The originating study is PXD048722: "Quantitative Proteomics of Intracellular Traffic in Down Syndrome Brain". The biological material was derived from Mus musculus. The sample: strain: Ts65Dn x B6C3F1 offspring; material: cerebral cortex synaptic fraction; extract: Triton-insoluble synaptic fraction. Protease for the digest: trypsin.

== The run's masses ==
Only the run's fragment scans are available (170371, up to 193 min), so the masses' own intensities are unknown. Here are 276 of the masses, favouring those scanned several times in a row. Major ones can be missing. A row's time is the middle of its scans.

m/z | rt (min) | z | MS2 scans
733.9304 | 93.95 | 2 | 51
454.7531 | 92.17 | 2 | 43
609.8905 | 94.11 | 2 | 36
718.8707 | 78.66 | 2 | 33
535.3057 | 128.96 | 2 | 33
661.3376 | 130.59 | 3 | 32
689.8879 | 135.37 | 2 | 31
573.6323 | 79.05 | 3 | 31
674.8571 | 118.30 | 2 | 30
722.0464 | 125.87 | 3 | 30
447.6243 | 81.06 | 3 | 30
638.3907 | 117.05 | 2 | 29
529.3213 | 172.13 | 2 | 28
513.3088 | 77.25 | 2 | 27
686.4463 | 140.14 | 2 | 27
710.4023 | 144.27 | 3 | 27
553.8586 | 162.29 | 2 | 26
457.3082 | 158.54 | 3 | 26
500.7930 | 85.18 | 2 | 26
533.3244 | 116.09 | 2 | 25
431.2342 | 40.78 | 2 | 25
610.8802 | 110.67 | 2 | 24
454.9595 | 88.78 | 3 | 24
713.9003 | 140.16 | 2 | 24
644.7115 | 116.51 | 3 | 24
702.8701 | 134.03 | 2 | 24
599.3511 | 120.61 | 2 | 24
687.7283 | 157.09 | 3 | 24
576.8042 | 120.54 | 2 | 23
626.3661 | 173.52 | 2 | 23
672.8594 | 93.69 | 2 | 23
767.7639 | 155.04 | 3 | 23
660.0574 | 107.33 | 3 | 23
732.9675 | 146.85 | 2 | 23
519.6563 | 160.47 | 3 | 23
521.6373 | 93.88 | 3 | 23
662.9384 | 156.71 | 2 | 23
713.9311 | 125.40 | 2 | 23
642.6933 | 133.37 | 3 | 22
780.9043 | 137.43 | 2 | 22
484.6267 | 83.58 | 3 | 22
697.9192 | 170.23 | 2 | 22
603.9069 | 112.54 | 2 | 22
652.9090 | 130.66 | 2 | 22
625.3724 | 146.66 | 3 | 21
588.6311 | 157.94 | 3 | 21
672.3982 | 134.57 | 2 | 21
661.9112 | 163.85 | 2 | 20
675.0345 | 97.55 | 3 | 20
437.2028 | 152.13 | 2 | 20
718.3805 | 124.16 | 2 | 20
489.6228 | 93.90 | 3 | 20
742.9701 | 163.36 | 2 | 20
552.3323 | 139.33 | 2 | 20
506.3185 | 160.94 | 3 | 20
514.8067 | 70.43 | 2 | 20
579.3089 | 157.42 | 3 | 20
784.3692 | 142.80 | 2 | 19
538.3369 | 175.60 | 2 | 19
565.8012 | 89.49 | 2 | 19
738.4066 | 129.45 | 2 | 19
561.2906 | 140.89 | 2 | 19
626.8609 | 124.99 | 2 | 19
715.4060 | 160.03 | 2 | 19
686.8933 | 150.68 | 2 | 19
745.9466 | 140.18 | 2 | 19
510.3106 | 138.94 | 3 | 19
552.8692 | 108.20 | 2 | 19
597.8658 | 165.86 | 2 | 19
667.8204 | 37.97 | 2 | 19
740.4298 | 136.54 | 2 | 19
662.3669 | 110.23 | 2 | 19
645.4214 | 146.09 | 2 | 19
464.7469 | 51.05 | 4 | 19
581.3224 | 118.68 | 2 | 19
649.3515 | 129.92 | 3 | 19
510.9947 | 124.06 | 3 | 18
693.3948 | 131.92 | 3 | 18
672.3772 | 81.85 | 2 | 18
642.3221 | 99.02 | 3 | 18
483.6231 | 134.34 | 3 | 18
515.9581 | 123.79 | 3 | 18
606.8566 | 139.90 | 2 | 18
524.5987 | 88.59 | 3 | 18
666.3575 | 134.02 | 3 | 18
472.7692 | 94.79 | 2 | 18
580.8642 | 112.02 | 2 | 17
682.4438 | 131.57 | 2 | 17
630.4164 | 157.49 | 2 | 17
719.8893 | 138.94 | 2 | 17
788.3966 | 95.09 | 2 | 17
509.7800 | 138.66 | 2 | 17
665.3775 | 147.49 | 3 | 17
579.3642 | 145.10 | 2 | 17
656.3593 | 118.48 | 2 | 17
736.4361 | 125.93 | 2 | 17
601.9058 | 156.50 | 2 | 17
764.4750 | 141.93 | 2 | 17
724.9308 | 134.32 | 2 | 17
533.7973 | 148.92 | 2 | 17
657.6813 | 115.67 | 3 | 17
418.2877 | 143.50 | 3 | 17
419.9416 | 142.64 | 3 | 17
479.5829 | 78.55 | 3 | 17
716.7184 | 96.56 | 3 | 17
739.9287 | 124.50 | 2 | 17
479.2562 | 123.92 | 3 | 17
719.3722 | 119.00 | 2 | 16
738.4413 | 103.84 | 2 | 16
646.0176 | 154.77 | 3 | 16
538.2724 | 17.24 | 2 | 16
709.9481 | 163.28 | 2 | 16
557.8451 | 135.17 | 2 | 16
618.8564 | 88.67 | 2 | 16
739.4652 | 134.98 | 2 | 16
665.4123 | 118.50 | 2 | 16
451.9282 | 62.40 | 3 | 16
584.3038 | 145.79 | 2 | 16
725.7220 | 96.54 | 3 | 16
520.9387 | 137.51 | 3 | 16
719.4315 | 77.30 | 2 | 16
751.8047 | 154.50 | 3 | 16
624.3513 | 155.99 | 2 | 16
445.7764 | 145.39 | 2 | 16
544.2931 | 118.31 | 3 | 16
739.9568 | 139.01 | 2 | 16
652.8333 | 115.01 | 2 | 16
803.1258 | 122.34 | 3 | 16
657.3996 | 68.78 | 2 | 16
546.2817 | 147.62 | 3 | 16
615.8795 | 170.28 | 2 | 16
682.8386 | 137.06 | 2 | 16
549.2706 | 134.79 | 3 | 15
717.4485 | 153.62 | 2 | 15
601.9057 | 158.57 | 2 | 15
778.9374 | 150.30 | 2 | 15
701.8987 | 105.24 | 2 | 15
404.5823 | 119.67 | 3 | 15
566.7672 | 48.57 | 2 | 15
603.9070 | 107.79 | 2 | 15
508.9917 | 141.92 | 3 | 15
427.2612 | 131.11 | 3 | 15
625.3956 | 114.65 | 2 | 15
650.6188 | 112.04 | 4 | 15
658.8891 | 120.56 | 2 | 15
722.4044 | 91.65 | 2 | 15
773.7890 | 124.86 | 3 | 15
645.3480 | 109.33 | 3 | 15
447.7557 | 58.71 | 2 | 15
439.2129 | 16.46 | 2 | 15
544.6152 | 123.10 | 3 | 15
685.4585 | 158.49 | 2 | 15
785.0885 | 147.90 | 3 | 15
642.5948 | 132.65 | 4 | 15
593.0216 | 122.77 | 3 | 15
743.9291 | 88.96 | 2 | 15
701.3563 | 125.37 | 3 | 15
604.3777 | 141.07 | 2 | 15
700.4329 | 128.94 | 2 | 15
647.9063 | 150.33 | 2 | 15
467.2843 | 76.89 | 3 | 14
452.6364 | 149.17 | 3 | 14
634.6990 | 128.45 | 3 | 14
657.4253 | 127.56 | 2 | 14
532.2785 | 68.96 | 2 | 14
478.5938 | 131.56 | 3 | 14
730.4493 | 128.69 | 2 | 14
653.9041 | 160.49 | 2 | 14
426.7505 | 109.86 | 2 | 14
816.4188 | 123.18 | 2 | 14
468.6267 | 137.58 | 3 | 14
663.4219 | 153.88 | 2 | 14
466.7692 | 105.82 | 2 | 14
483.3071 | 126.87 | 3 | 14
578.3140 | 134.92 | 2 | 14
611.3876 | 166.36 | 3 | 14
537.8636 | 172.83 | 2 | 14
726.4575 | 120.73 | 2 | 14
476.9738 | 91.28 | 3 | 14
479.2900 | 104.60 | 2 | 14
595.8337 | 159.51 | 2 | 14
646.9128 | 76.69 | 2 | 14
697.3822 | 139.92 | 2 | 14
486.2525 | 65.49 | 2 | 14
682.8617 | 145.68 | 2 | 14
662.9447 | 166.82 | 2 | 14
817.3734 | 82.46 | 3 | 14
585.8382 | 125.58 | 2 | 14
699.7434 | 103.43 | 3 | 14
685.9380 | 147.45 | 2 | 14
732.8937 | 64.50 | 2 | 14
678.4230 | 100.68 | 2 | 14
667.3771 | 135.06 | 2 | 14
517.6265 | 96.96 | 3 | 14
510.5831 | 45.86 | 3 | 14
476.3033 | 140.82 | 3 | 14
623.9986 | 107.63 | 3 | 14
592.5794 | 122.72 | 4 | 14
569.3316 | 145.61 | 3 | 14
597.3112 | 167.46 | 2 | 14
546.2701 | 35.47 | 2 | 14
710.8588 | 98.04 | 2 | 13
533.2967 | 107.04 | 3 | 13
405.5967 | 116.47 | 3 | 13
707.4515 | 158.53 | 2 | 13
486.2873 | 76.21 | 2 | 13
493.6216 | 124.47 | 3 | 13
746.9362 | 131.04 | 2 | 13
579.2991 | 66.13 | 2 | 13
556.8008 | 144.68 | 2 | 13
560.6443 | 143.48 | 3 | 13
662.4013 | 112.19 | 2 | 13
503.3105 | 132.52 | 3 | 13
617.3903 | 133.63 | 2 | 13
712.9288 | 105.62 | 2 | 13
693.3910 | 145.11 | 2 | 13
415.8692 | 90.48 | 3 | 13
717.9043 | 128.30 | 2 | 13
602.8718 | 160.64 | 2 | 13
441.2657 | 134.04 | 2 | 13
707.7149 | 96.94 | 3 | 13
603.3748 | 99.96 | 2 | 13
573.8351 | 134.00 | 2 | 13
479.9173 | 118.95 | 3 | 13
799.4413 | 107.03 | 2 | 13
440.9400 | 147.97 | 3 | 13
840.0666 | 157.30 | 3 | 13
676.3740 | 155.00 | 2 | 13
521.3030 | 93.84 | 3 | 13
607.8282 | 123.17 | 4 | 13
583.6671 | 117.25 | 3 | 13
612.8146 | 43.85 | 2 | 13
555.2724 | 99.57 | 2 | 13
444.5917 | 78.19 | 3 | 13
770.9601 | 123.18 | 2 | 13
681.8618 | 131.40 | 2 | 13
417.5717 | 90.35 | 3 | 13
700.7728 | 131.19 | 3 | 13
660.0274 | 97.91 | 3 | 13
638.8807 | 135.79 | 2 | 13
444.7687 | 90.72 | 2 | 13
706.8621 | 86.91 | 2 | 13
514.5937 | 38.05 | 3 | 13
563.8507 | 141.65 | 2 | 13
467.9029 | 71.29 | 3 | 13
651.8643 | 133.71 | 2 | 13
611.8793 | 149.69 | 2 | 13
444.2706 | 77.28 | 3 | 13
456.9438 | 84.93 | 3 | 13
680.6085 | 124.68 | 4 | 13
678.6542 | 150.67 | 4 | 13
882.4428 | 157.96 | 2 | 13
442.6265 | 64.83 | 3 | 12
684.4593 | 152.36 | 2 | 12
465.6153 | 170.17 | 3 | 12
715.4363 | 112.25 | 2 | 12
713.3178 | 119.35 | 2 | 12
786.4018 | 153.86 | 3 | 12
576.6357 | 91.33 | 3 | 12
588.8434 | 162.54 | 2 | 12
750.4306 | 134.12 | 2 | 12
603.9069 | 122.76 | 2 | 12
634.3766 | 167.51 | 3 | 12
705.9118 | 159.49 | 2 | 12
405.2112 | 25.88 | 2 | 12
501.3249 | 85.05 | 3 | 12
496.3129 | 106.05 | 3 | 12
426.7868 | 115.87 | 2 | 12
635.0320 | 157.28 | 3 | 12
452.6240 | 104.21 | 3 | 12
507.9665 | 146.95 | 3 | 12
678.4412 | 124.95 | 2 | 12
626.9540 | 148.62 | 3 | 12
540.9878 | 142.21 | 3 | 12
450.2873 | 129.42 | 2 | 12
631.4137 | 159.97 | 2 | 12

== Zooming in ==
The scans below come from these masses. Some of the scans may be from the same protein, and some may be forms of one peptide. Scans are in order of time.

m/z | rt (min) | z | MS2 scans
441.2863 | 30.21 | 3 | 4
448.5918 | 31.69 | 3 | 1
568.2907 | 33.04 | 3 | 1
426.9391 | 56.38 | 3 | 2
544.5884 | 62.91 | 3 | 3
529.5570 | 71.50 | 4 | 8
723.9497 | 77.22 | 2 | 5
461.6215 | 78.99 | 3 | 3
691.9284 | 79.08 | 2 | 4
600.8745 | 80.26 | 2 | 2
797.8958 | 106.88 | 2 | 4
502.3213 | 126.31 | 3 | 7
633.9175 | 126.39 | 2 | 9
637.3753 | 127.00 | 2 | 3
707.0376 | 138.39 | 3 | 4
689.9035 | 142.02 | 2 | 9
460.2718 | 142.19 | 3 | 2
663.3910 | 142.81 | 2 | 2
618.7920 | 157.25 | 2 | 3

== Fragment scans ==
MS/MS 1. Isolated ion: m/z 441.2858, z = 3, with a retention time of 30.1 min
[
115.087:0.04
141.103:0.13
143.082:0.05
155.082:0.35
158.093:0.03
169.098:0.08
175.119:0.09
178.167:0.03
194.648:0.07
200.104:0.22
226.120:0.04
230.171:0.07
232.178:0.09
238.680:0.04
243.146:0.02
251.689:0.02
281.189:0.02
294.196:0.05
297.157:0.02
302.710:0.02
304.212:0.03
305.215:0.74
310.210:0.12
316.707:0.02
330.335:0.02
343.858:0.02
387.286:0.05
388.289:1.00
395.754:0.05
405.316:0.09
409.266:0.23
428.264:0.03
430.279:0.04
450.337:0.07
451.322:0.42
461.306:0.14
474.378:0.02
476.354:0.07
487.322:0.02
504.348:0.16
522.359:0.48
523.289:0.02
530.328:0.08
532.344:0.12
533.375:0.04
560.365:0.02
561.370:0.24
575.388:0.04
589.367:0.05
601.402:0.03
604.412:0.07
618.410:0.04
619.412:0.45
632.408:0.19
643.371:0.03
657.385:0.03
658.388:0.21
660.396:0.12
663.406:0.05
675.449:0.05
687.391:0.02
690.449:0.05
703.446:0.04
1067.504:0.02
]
Best candidate: AGAK[TMTpro]APAK[TMTpro] - 0.98
Fragment assignments:
| m/z | ion |
|---|---|
| 451.32 | y1 |
| 522.36 | y2 |
| 619.41 | y3 |
| 310.21 | y3++ |
| 690.45 | y4 |
| 200.10 | b3 |
| 632.41 | b4 |
| 316.71 | b4++ |
| 703.45 | b5 |
| 504.35 | y2-H2O |
| 601.40 | y3-H2O |
| 604.41 | a4 |
| 675.45 | a5 |
| 561.37 | GAK[TMTpro] internal |
| 575.39 | AK[TMTpro]A internal |
| 305.22 | intact tag |

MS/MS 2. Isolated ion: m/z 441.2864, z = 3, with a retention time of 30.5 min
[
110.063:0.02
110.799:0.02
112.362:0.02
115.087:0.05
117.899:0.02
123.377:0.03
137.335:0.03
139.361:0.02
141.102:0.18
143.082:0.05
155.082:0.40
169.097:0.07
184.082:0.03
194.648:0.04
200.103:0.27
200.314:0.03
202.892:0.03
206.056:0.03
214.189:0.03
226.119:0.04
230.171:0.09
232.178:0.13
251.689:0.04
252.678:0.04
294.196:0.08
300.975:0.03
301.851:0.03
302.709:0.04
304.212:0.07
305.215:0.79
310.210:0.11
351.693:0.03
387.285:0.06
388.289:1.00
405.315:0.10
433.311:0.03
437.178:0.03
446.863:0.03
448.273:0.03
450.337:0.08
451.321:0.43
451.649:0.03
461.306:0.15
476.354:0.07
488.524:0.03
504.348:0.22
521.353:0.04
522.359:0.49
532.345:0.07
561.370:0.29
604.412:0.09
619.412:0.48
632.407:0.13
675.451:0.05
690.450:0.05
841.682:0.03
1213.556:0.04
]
Same precursor as scan 1 and at about the same time. Recurring here: that scan's b3, b4, y1, y2, y3, y3++ and y4.
Best candidate: AGAK[TMTpro]APAK[TMTpro] - 0.98
Fragment assignments:
| m/z | ion |
|---|---|
| 451.32 | y1 |
| 522.36 | y2 |
| 619.41 | y3 |
| 310.21 | y3++ |
| 690.45 | y4 |
| 200.10 | b3 |
| 632.41 | b4 |
| 433.31 | y1-H2O |
| 504.35 | y2-H2O |
| 604.41 | a4 |
| 561.37 | GAK[TMTpro] internal |
| 305.22 | intact tag |

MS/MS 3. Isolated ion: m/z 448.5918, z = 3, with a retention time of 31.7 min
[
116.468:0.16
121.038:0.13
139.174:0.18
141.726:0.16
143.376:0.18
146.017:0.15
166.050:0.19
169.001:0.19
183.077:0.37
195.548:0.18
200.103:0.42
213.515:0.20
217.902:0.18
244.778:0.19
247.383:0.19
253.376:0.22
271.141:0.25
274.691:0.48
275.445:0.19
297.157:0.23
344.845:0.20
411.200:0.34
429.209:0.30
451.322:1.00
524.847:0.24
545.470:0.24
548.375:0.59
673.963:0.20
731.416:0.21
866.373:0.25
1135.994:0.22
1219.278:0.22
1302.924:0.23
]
Best candidate: AQASAPAQAPK[TMTpro] - 0.99
Fragment assignments:
| m/z | ion |
|---|---|
| 451.32 | y1 |
| 548.38 | y2 |
| 274.69 | y2++ |
| 200.10 | b2 |
| 271.14 | b3 |
| 429.21 | b5 |
| 183.08 | b2-NH3 |
| 411.20 | b5-H2O |
| 297.16 | PAQ internal |

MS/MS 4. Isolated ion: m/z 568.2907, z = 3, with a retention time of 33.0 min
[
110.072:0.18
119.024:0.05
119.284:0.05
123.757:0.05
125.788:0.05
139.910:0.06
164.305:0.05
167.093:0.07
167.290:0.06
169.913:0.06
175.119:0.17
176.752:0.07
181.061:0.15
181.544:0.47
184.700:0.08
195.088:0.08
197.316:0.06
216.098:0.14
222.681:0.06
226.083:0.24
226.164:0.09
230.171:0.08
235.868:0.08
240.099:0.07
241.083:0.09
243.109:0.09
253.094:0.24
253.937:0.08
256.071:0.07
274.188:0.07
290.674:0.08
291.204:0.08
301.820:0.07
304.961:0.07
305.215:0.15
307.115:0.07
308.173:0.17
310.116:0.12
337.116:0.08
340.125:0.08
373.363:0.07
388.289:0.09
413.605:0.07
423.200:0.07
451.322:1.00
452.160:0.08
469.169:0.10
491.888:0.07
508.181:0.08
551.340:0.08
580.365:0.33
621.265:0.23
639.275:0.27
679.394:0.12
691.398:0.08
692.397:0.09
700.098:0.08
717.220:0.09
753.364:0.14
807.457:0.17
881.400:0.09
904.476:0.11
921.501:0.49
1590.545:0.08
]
Best candidate: IGHDSELENQEK[TMTpro] - 0.99
Fragment assignments:
| m/z | ion |
|---|---|
| 451.32 | y1 |
| 226.16 | y1++ |
| 580.37 | y2 |
| 308.17 | b3 |
| 423.20 | b4 |
| 639.28 | b6 |
| 881.40 | b8 |
| 691.40 | y3-NH3 |
| 621.27 | b6-H2O |
| 310.12 | GHD internal |
| 340.13 | HDS internal |
| 469.17 | HDSE internal |
| 110.07 | imm. H |
| 305.22 | intact tag |

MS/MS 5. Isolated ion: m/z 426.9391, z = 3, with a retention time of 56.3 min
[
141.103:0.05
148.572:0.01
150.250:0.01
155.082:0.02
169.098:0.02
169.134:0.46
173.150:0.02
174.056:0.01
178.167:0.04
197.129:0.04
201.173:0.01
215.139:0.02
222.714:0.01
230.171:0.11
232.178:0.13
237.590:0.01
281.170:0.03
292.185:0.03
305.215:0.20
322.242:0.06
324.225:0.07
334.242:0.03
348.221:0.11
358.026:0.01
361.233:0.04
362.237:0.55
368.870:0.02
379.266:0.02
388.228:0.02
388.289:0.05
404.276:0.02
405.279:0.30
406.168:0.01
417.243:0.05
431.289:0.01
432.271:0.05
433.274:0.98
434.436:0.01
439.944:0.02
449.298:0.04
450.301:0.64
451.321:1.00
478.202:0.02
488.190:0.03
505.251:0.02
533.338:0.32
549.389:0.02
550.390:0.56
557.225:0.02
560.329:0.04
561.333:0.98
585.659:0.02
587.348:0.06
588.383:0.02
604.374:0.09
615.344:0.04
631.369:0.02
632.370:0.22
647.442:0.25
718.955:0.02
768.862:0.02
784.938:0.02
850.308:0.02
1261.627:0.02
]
Best candidate: [TMTpro]-GAQAPVK[TMTpro] - 0.99
Fragment assignments:
| m/z | ion |
|---|---|
| 451.32 | y1 |
| 550.39 | y2 |
| 647.44 | y3 |
| 324.23 | y3++ |
| 362.24 | b1 |
| 433.27 | b2 |
| 561.33 | b3 |
| 632.37 | b4 |
| 615.34 | b4-NH3 |
| 334.24 | a1 |
| 405.28 | a2 |
| 533.34 | a3 |
| 604.37 | a4 |
| 141.10 | AP-CO internal |
| 169.10 | AP internal |
| 169.13 | PV-CO internal |
| 197.13 | PV internal |
| 305.22 | intact tag |

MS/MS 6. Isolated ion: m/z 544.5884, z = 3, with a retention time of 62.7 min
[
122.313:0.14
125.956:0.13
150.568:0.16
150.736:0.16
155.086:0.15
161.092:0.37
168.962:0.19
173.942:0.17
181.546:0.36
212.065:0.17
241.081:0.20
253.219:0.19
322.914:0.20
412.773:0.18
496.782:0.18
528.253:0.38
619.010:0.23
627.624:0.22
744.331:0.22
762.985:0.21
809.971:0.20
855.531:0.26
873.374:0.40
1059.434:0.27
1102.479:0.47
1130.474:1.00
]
Best candidate: ANRADSEEEGAVELAA - 0.90
Fragment assignments:
| m/z | ion |
|---|---|
| 161.09 | y2 |
| 528.25 | b5 |
| 744.33 | b7 |
| 873.37 | b8 |
| 1059.43 | b10 |
| 1130.47 | b11 |
| 1102.48 | a11 |

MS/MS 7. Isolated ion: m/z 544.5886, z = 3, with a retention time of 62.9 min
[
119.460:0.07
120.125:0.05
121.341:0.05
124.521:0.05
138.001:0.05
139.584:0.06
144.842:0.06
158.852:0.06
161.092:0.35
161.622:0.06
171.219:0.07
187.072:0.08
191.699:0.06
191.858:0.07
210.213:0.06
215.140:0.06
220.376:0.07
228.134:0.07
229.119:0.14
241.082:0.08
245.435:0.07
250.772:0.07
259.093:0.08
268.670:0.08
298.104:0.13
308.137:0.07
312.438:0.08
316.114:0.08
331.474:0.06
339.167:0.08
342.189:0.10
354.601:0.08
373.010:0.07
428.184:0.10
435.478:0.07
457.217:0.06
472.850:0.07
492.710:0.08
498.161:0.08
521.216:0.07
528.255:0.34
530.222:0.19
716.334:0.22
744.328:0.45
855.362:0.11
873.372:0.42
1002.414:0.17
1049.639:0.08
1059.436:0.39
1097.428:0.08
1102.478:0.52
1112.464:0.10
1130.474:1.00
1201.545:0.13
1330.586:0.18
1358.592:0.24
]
The same precursor as scan 6 and at about the same time. Recurring here: scan 6's b5, b7, b8, b10, b11 and y2.
Best candidate: ANRADSEEEGAVELAA - 0.99
Fragment assignments:
| m/z | ion |
|---|---|
| 161.09 | y2 |
| 342.19 | b3 |
| 528.26 | b5 |
| 744.33 | b7 |
| 873.37 | b8 |
| 1002.41 | b9 |
| 1059.44 | b10 |
| 530.22 | b10++ |
| 1130.47 | b11 |
| 1358.59 | b13 |
| 855.36 | b8-H2O |
| 428.18 | b8-H2O++ |
| 492.71 | b9-H2O++ |
| 521.22 | b10-H2O++ |
| 1112.46 | b11-H2O |
| 716.33 | a7 |
| 1102.48 | a11 |
| 1330.59 | a13 |
| 187.07 | AD internal |
| 228.13 | GAV internal |
| 229.12 | VE internal |
| 241.08 | EE-H2O internal |
| 259.09 | EE internal |
| 298.10 | EEG-H2O internal |
| 316.11 | EEG internal |
| 457.22 | NRAD internal |

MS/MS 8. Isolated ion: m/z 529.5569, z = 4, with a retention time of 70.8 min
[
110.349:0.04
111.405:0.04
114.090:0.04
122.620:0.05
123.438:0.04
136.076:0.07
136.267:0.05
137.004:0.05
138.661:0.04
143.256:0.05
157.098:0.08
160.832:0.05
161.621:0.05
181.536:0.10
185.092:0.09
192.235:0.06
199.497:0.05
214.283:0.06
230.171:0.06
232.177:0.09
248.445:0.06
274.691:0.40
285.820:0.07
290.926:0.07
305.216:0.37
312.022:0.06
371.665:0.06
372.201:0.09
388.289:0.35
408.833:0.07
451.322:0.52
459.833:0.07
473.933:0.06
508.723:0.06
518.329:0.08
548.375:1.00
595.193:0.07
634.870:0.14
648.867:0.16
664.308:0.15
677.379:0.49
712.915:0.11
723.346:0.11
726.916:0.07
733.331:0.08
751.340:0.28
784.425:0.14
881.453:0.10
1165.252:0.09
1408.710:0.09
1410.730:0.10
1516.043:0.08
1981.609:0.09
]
Best candidate: SQRYESLK[TMTpro]GVDPK[TMTpro] - 0.99
Fragment assignments:
| m/z | ion |
|---|---|
| 451.32 | y1 |
| 548.38 | y2 |
| 274.69 | y2++ |
| 372.20 | b3 |
| 664.31 | b5 |
| 751.34 | b6 |
| 648.87 | b8++ |
| 677.38 | b9++ |
| 726.92 | b10++ |
| 784.43 | b11++ |
| 733.33 | b6-H2O |
| 723.35 | a6 |
| 157.10 | GV internal |
| 136.08 | imm. Y |
| 305.22 | intact tag |

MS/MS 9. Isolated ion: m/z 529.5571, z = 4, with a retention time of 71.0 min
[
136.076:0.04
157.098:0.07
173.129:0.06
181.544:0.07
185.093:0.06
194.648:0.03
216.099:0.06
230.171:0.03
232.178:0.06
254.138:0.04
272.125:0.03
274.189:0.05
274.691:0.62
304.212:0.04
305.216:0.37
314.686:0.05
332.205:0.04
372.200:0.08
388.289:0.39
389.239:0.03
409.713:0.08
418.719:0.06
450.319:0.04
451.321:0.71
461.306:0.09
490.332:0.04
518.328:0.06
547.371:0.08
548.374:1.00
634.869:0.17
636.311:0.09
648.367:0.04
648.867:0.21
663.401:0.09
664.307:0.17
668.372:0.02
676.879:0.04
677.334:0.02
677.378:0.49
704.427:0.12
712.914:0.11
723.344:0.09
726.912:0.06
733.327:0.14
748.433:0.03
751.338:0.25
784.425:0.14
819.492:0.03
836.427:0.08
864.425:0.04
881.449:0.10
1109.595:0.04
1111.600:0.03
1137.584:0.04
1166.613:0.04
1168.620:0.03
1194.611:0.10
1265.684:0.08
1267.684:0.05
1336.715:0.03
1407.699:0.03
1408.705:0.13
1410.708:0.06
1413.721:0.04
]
Same precursor as scan 8 and at about the same time. Recurring here: scan 8's b6, b8++, b9++, b10++, b11++, y1, y2 and y2++.
Best candidate: SQRYESLK[TMTpro]GVDPK[TMTpro] - 0.99
Fragment assignments:
| m/z | ion |
|---|---|
| 451.32 | y1 |
| 548.37 | y2 |
| 274.69 | y2++ |
| 663.40 | y3 |
| 332.21 | y3++ |
| 819.49 | y5 |
| 216.10 | b2 |
| 372.20 | b3 |
| 664.31 | b5 |
| 751.34 | b6 |
| 864.43 | b7 |
| 648.87 | b8++ |
| 677.38 | b9++ |
| 726.91 | b10++ |
| 784.43 | b11++ |
| 733.33 | b6-H2O |
| 1336.72 | b9-NH3 |
| 668.37 | b9-H2O++ |
| 636.31 | a5 |
| 723.34 | a6 |
| 836.43 | a7 |
| 157.10 | GV internal |
| 272.13 | GVD internal |
| 490.33 | K[TMTpro]G internal |
| 704.43 | K[TMTpro]GVD internal |
| 136.08 | imm. Y |
| 305.22 | intact tag |

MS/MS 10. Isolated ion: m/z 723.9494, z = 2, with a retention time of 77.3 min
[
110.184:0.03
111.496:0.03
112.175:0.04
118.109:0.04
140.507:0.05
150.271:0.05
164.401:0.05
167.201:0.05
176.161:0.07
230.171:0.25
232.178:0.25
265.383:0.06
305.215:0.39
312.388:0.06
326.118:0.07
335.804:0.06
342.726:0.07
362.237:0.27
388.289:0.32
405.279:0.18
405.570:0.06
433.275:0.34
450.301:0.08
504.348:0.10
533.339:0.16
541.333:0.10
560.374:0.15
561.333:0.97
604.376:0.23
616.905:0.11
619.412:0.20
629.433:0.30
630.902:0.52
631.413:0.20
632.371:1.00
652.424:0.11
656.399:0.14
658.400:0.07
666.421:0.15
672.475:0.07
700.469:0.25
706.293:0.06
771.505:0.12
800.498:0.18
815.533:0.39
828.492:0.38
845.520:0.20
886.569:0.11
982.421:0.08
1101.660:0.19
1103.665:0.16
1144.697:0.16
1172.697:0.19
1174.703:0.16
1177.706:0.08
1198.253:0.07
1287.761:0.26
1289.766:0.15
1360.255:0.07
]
Against scan 5, this peptide measures about 168.09 Da heavier. Recurring here: that scan's b1, b2, b3 and b4. Shifted by that mass: that scan's y1 to 619.41 (y3 here), y3 to 815.53 (y5 here).
Best candidate: [TMTpro]-GAQAPVK[TMTpro]AP - 0.99
Fragment assignments:
| m/z | ion |
|---|---|
| 619.41 | y3 |
| 815.53 | y5 |
| 886.57 | y6 |
| 362.24 | b1 |
| 433.28 | b2 |
| 561.33 | b3 |
| 632.37 | b4 |
| 828.49 | b6 |
| 630.90 | b7++ |
| 666.42 | b8++ |
| 700.47 | y4-H2O |
| 405.28 | a2 |
| 533.34 | a3 |
| 604.38 | a4 |
| 800.50 | a6 |
| 504.35 | K[TMTpro]A internal |
| 629.43 | PVK[TMTpro] internal |
| 305.22 | intact tag |

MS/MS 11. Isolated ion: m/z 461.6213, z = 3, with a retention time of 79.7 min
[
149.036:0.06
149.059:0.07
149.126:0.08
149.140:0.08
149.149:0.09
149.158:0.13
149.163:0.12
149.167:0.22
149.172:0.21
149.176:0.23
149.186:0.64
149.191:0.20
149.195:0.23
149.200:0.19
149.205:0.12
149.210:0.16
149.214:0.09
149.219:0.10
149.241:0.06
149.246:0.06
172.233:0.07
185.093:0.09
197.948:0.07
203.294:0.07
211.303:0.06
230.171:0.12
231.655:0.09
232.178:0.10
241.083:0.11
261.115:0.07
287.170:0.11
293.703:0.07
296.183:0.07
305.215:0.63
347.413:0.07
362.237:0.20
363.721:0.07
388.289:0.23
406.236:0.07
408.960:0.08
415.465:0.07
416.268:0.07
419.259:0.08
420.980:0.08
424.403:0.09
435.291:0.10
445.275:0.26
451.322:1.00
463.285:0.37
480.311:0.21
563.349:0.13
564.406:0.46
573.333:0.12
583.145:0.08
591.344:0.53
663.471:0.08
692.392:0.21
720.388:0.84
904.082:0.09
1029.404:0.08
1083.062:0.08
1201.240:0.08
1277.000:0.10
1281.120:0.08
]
Best candidate: [TMTpro]-GTQEVLK[TMTpro] - 0.90
Fragment assignments:
| m/z | ion |
|---|---|
| 451.32 | y1 |
| 564.41 | y2 |
| 663.47 | y3 |
| 362.24 | b1 |
| 463.29 | b2 |
| 591.34 | b3 |
| 720.39 | b4 |
| 445.28 | b2-H2O |
| 573.33 | b3-H2O |
| 435.29 | a2 |
| 563.35 | a3 |
| 692.39 | a4 |
| 305.22 | intact tag |

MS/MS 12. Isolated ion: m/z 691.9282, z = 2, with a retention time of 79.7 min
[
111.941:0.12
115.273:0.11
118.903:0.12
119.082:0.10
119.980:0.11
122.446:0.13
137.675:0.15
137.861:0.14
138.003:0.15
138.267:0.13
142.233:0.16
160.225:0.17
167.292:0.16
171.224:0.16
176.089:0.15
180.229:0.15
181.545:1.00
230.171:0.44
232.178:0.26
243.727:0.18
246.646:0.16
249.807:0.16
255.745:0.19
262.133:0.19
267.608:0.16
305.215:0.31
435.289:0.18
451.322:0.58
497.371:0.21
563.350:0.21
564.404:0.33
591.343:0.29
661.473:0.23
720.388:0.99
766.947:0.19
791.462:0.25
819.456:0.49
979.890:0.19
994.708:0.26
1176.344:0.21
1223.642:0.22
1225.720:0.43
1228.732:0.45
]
Best candidate: [TMTpro]-GTQEVLK[TMTpro] - 0.40
Fragment assignments:
| m/z | ion |
|---|---|
| 451.32 | y1 |
| 564.40 | y2 |
| 591.34 | b3 |
| 720.39 | b4 |
| 819.46 | b5 |
| 435.29 | a2 |
| 563.35 | a3 |
| 791.46 | a5 |
| 305.22 | intact tag |

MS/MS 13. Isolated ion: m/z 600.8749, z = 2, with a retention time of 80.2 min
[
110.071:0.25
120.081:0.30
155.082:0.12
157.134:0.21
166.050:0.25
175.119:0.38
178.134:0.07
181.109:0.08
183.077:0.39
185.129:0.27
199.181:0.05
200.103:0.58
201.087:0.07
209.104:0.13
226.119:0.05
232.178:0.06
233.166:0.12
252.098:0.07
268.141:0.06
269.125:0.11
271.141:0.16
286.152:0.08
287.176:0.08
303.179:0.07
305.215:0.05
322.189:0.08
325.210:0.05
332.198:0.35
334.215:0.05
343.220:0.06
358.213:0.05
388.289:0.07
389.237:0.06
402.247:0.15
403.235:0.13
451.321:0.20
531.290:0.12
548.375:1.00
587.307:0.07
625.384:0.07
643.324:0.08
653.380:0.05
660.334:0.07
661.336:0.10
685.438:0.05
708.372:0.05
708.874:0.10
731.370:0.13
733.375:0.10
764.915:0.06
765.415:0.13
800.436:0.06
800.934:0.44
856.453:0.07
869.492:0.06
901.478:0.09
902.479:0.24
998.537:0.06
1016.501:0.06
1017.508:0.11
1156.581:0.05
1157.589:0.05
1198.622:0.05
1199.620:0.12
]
Best candidate: LAFIAHPK[TMTpro] - 0.95
Fragment assignments:
| m/z | ion |
|---|---|
| 451.32 | y1 |
| 548.38 | y2 |
| 685.44 | y3 |
| 185.13 | b2 |
| 332.20 | b3 |
| 653.38 | b6 |
| 157.13 | a2 |
| 625.38 | a6 |
| 322.19 | IAH internal |
| 403.24 | AFIA internal |
| 110.07 | imm. H |
| 120.08 | imm. F |
| 305.22 | intact tag |

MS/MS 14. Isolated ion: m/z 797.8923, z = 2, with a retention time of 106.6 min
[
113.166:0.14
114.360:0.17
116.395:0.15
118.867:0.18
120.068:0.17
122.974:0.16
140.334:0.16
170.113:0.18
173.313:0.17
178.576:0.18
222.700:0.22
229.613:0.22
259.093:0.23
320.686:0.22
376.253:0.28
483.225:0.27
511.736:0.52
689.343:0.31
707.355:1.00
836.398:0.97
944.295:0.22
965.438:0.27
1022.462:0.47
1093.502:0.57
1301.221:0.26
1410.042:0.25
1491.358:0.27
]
Compared with scan 6, this peptide measures about 36.97 Da lighter. Moved by the same mass: scan 6's b7 to 707.36 (b4 here), b8 to 836.40 (b5 here), b10 to 1022.46 (b7 here), b11 to 1093.50 (b8 here).
Best candidate: [TMTpro]-ADSEEEGAVELAA - 0.99
Fragment assignments:
| m/z | ion |
|---|---|
| 376.25 | b1 |
| 707.36 | b4 |
| 836.40 | b5 |
| 965.44 | b6 |
| 1022.46 | b7 |
| 1093.50 | b8 |
| 689.34 | b4-H2O |
| 259.09 | EE internal |

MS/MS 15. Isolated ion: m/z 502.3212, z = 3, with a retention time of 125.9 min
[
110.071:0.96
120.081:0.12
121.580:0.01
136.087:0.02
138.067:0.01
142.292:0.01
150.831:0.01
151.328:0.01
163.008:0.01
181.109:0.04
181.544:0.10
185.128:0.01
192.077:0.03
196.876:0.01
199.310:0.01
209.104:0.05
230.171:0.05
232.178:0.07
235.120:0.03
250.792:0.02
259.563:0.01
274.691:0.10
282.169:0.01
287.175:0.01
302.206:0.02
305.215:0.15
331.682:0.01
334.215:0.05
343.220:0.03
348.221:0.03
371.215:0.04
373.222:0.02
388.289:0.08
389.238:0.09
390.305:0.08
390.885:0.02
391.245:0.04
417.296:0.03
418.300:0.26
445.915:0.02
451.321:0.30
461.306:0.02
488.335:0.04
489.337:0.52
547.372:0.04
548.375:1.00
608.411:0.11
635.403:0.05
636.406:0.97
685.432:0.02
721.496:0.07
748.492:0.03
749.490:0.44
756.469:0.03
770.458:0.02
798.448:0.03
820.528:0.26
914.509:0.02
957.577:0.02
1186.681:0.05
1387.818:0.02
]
Against scan 13, this peptide measures about 304.21 Da heavier. Shared peaks include that scan's y1, y2 and y3. Moved by the same mass: that scan's b2 to 489.34, b3 to 636.41.
Best candidate: [TMTpro]-LAFIAHPK[TMTpro] - 0.99
Fragment assignments:
| m/z | ion |
|---|---|
| 451.32 | y1 |
| 548.38 | y2 |
| 274.69 | y2++ |
| 685.43 | y3 |
| 343.22 | y3++ |
| 756.47 | y4 |
| 418.30 | b1 |
| 489.34 | b2 |
| 636.41 | b3 |
| 749.49 | b4 |
| 820.53 | b5 |
| 390.31 | a1 |
| 608.41 | a3 |
| 721.50 | a4 |
| 181.11 | AH-CO internal |
| 185.13 | IA internal |
| 209.10 | AH internal |
| 235.12 | HP internal |
| 110.07 | imm. H |
| 120.08 | imm. F |
| 305.22 | intact tag |

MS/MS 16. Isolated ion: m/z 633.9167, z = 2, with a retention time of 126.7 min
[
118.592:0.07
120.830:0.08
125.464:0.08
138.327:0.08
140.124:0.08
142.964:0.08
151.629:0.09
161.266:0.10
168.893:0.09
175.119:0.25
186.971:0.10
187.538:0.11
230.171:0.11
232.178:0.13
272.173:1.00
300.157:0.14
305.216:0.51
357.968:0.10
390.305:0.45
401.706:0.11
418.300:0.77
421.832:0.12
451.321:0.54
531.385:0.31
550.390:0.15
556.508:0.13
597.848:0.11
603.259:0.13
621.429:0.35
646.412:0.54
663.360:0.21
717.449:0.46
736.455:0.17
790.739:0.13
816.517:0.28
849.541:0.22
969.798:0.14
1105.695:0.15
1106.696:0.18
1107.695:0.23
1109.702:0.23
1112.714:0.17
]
Best candidate: no reliable match

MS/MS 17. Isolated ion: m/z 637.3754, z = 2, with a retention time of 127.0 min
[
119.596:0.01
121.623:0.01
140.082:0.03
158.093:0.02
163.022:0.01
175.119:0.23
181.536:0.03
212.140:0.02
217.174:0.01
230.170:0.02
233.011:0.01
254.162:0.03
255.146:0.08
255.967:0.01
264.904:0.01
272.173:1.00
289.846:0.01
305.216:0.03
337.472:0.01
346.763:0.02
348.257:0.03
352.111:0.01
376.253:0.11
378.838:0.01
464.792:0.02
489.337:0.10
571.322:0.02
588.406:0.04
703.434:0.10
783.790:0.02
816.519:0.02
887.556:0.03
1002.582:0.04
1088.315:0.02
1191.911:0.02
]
Best candidate: [TMTpro]-ALVDLADPR - 0.99
Fragment assignments:
| m/z | ion |
|---|---|
| 175.12 | y1 |
| 272.17 | y2 |
| 571.32 | y5 |
| 376.25 | b1 |
| 489.34 | b2 |
| 588.41 | b3 |
| 703.43 | b4 |
| 816.52 | b5 |
| 887.56 | b6 |
| 1002.58 | b7 |
| 158.09 | y1-NH3 |
| 254.16 | y2-H2O |
| 255.15 | y2-NH3 |
| 348.26 | a1 |
| 305.22 | intact tag |

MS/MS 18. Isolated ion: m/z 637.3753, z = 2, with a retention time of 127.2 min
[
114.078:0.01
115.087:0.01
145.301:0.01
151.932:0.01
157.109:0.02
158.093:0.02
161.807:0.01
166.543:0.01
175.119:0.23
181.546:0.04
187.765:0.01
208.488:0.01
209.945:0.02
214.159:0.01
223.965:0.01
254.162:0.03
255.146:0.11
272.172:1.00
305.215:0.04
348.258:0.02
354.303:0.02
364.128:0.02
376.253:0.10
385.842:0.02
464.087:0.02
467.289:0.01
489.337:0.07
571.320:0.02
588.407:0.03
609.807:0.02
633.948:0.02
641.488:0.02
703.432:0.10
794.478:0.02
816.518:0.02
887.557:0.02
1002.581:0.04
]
The same precursor as scan 17 and at about the same time. Shared peaks include scan 17's b3, b4, b5, b6, b7, y1, y2 and y5.
Best candidate: [TMTpro]-ALVDLADPR - 0.99
Fragment assignments:
| m/z | ion |
|---|---|
| 175.12 | y1 |
| 272.17 | y2 |
| 571.32 | y5 |
| 376.25 | b1 |
| 489.34 | b2 |
| 588.41 | b3 |
| 703.43 | b4 |
| 816.52 | b5 |
| 887.56 | b6 |
| 1002.58 | b7 |
| 157.11 | y1-H2O |
| 158.09 | y1-NH3 |
| 254.16 | y2-H2O |
| 255.15 | y2-NH3 |
| 348.26 | a1 |
| 305.22 | intact tag |

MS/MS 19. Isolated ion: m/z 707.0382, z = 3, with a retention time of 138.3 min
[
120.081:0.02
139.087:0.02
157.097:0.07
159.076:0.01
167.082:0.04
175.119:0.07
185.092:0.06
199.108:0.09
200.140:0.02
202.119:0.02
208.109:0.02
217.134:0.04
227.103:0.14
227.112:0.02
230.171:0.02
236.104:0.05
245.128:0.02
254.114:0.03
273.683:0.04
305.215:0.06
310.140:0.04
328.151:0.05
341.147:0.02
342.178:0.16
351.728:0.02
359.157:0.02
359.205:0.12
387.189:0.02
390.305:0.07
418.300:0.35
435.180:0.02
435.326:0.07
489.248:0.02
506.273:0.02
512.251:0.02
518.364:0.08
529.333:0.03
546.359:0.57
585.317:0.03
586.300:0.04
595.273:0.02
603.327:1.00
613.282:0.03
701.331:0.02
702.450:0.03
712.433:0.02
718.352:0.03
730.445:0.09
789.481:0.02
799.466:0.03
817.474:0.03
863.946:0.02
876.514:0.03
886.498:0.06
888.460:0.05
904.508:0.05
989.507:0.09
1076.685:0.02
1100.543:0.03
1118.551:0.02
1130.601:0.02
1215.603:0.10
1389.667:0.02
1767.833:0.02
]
Best candidate: [TMTpro]-LQPSSSPETGLDPFPSR - 0.99
Fragment assignments:
| m/z | ion |
|---|---|
| 175.12 | y1 |
| 359.21 | y3 |
| 506.27 | y4 |
| 603.33 | y5 |
| 718.35 | y6 |
| 888.46 | y8 |
| 989.51 | y9 |
| 1118.55 | y10 |
| 1215.60 | y11 |
| 1389.67 | y13 |
| 418.30 | b1 |
| 546.36 | b2 |
| 730.45 | b4 |
| 817.47 | b5 |
| 904.51 | b6 |
| 1130.60 | b8 |
| 245.13 | y2-NH3 |
| 342.18 | y3-NH3 |
| 489.25 | y4-NH3 |
| 585.32 | y5-H2O |
| 586.30 | y5-NH3 |
| 701.33 | y6-NH3 |
| 1100.54 | y10-H2O |
| 529.33 | b2-NH3 |
| 712.43 | b4-H2O |
| 799.47 | b5-H2O |
| 886.50 | b6-H2O |
| 390.31 | a1 |
| 518.36 | a2 |
| 702.45 | a4 |
| 789.48 | a5 |
| 876.51 | a6 |
| 157.10 | PS-CO internal |
| 159.08 | TG internal |
| 167.08 | PS-H2O internal |
| 185.09 | PS internal |
| 199.11 | PE-CO internal |
| 227.10 | PE internal |
| 310.14 | PET-H2O internal |
| 328.15 | PET internal |
| 359.16 | PSSS internal |
| 387.19 | TGLD internal |
| 613.28 | PETGLD internal |
| 120.08 | imm. F |
| 305.22 | intact tag |

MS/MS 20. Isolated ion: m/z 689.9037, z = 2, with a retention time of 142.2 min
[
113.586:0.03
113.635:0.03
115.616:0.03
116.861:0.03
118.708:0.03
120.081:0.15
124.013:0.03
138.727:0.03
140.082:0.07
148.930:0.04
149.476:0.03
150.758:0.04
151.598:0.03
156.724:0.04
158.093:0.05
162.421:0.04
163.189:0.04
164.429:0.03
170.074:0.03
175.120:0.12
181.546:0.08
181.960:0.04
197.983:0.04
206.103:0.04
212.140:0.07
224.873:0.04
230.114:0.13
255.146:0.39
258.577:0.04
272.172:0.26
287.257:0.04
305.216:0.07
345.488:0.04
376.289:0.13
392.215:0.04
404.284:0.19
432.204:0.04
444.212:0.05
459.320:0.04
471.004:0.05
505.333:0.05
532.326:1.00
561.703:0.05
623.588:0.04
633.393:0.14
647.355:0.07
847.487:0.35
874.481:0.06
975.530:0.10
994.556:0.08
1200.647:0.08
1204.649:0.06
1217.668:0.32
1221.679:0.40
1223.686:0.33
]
Best candidate: [TMTpro]-VTQVDFLPR - 0.99
Fragment assignments:
| m/z | ion |
|---|---|
| 175.12 | y1 |
| 272.17 | y2 |
| 532.33 | y4 |
| 647.36 | y5 |
| 874.48 | y7 |
| 975.53 | y8 |
| 404.28 | b1 |
| 505.33 | b2 |
| 633.39 | b3 |
| 847.49 | b5 |
| 994.56 | b6 |
| 158.09 | y1-NH3 |
| 255.15 | y2-NH3 |
| 376.29 | a1 |
| 230.11 | TQ internal |
| 444.21 | TQVD internal |
| 120.08 | imm. F |
| 305.22 | intact tag |

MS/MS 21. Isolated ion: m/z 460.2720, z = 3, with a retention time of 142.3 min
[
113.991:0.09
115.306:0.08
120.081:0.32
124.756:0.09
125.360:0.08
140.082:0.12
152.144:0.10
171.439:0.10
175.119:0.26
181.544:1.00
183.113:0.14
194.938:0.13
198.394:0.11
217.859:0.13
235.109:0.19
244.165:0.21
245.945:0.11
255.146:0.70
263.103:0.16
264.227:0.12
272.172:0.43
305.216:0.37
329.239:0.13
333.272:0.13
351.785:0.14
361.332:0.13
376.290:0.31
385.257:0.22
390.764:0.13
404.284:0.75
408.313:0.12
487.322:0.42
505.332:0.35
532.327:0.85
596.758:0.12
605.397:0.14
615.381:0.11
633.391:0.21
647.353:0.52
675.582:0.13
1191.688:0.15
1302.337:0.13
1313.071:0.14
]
The same neutral mass as scan 20, in a different charge state and at about the same time. Shared peaks include scan 20's b1, b2, b3, y1, y2, y4 and y5.
Best candidate: [TMTpro]-VTQVDFLPR - 0.99
Fragment assignments:
| m/z | ion |
|---|---|
| 175.12 | y1 |
| 272.17 | y2 |
| 385.26 | y3 |
| 532.33 | y4 |
| 647.35 | y5 |
| 404.28 | b1 |
| 505.33 | b2 |
| 633.39 | b3 |
| 255.15 | y2-NH3 |
| 487.32 | b2-H2O |
| 615.38 | b3-H2O |
| 376.29 | a1 |
| 605.40 | a3 |
| 235.11 | DF-CO internal |
| 263.10 | DF internal |
| 120.08 | imm. F |
| 305.22 | intact tag |

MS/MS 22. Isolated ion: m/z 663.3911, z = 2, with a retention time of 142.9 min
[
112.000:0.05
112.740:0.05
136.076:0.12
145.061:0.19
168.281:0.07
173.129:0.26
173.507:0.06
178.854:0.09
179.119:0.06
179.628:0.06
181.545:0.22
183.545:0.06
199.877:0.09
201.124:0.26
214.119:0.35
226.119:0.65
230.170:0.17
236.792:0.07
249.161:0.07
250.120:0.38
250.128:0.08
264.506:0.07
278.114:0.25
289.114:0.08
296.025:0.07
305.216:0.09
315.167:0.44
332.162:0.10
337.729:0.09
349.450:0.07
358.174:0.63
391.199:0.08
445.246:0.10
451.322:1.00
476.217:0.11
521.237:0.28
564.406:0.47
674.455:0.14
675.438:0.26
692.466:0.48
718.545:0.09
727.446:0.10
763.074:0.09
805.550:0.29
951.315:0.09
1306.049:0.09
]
Best candidate: not identified

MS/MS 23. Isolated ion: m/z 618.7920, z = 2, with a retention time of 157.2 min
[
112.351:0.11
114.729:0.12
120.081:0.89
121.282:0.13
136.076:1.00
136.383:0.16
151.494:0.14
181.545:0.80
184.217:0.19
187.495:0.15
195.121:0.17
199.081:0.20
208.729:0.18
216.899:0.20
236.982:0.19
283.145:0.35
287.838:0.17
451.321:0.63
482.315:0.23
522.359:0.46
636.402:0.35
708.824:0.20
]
Best candidate: unassigned

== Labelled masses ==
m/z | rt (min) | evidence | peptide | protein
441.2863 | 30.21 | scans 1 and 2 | AGAK[TMTpro]APAK[TMTpro] | Rpl29
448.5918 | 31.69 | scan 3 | AQASAPAQAPK[TMTpro] | Rpl29
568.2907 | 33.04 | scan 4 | IGHDSELENQEK[TMTpro] | Dync1i1
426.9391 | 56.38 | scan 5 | [TMTpro]-GAQAPVK[TMTpro] | Rpl29
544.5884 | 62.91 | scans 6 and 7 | ANRADSEEEGAVELAA | Dync1i1
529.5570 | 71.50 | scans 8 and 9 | SQRYESLK[TMTpro]GVDPK[TMTpro] | Rpl29
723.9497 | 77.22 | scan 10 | [TMTpro]-GAQAPVK[TMTpro]AP | Rpl29
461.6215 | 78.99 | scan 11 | [TMTpro]-GTQEVLK[TMTpro] | Lrrc40
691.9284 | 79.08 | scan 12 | [TMTpro]-GTQEVLK[TMTpro] (only a guess) | Lrrc40, if the peptide is right
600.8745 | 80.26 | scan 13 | LAFIAHPK[TMTpro] | Rpl29
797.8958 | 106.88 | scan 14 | [TMTpro]-ADSEEEGAVELAA | Dync1i1
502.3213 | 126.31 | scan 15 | [TMTpro]-LAFIAHPK[TMTpro] | Rpl29
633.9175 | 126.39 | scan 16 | unknown | -
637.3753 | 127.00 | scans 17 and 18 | [TMTpro]-ALVDLADPR | Pcsk1
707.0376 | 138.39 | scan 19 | [TMTpro]-LQPSSSPETGLDPFPSR | Atxn2l
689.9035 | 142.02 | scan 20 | [TMTpro]-VTQVDFLPR | Dync1i1
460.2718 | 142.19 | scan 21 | [TMTpro]-VTQVDFLPR | Dync1i1
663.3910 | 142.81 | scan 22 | unknown | -
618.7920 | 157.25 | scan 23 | unknown | -

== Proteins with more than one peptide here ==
- Scans 1, 2, 3, 5, 8, 9, 10, 13 and 15: 6 peptides of Large ribosomal subunit protein eL29 (Rpl29, P47915). These scans cover residues 26-38, 94-101, 127-145 and 152-160 of its 160 residues.
- Scans 4, 6, 7, 14, 20 and 21: 4 peptides of Cytoplasmic dynein 1 intermediate chain 1 (Dync1i1, O88485). These scans cover residues 136-144, 176-187 and 613-628 of its 628 residues.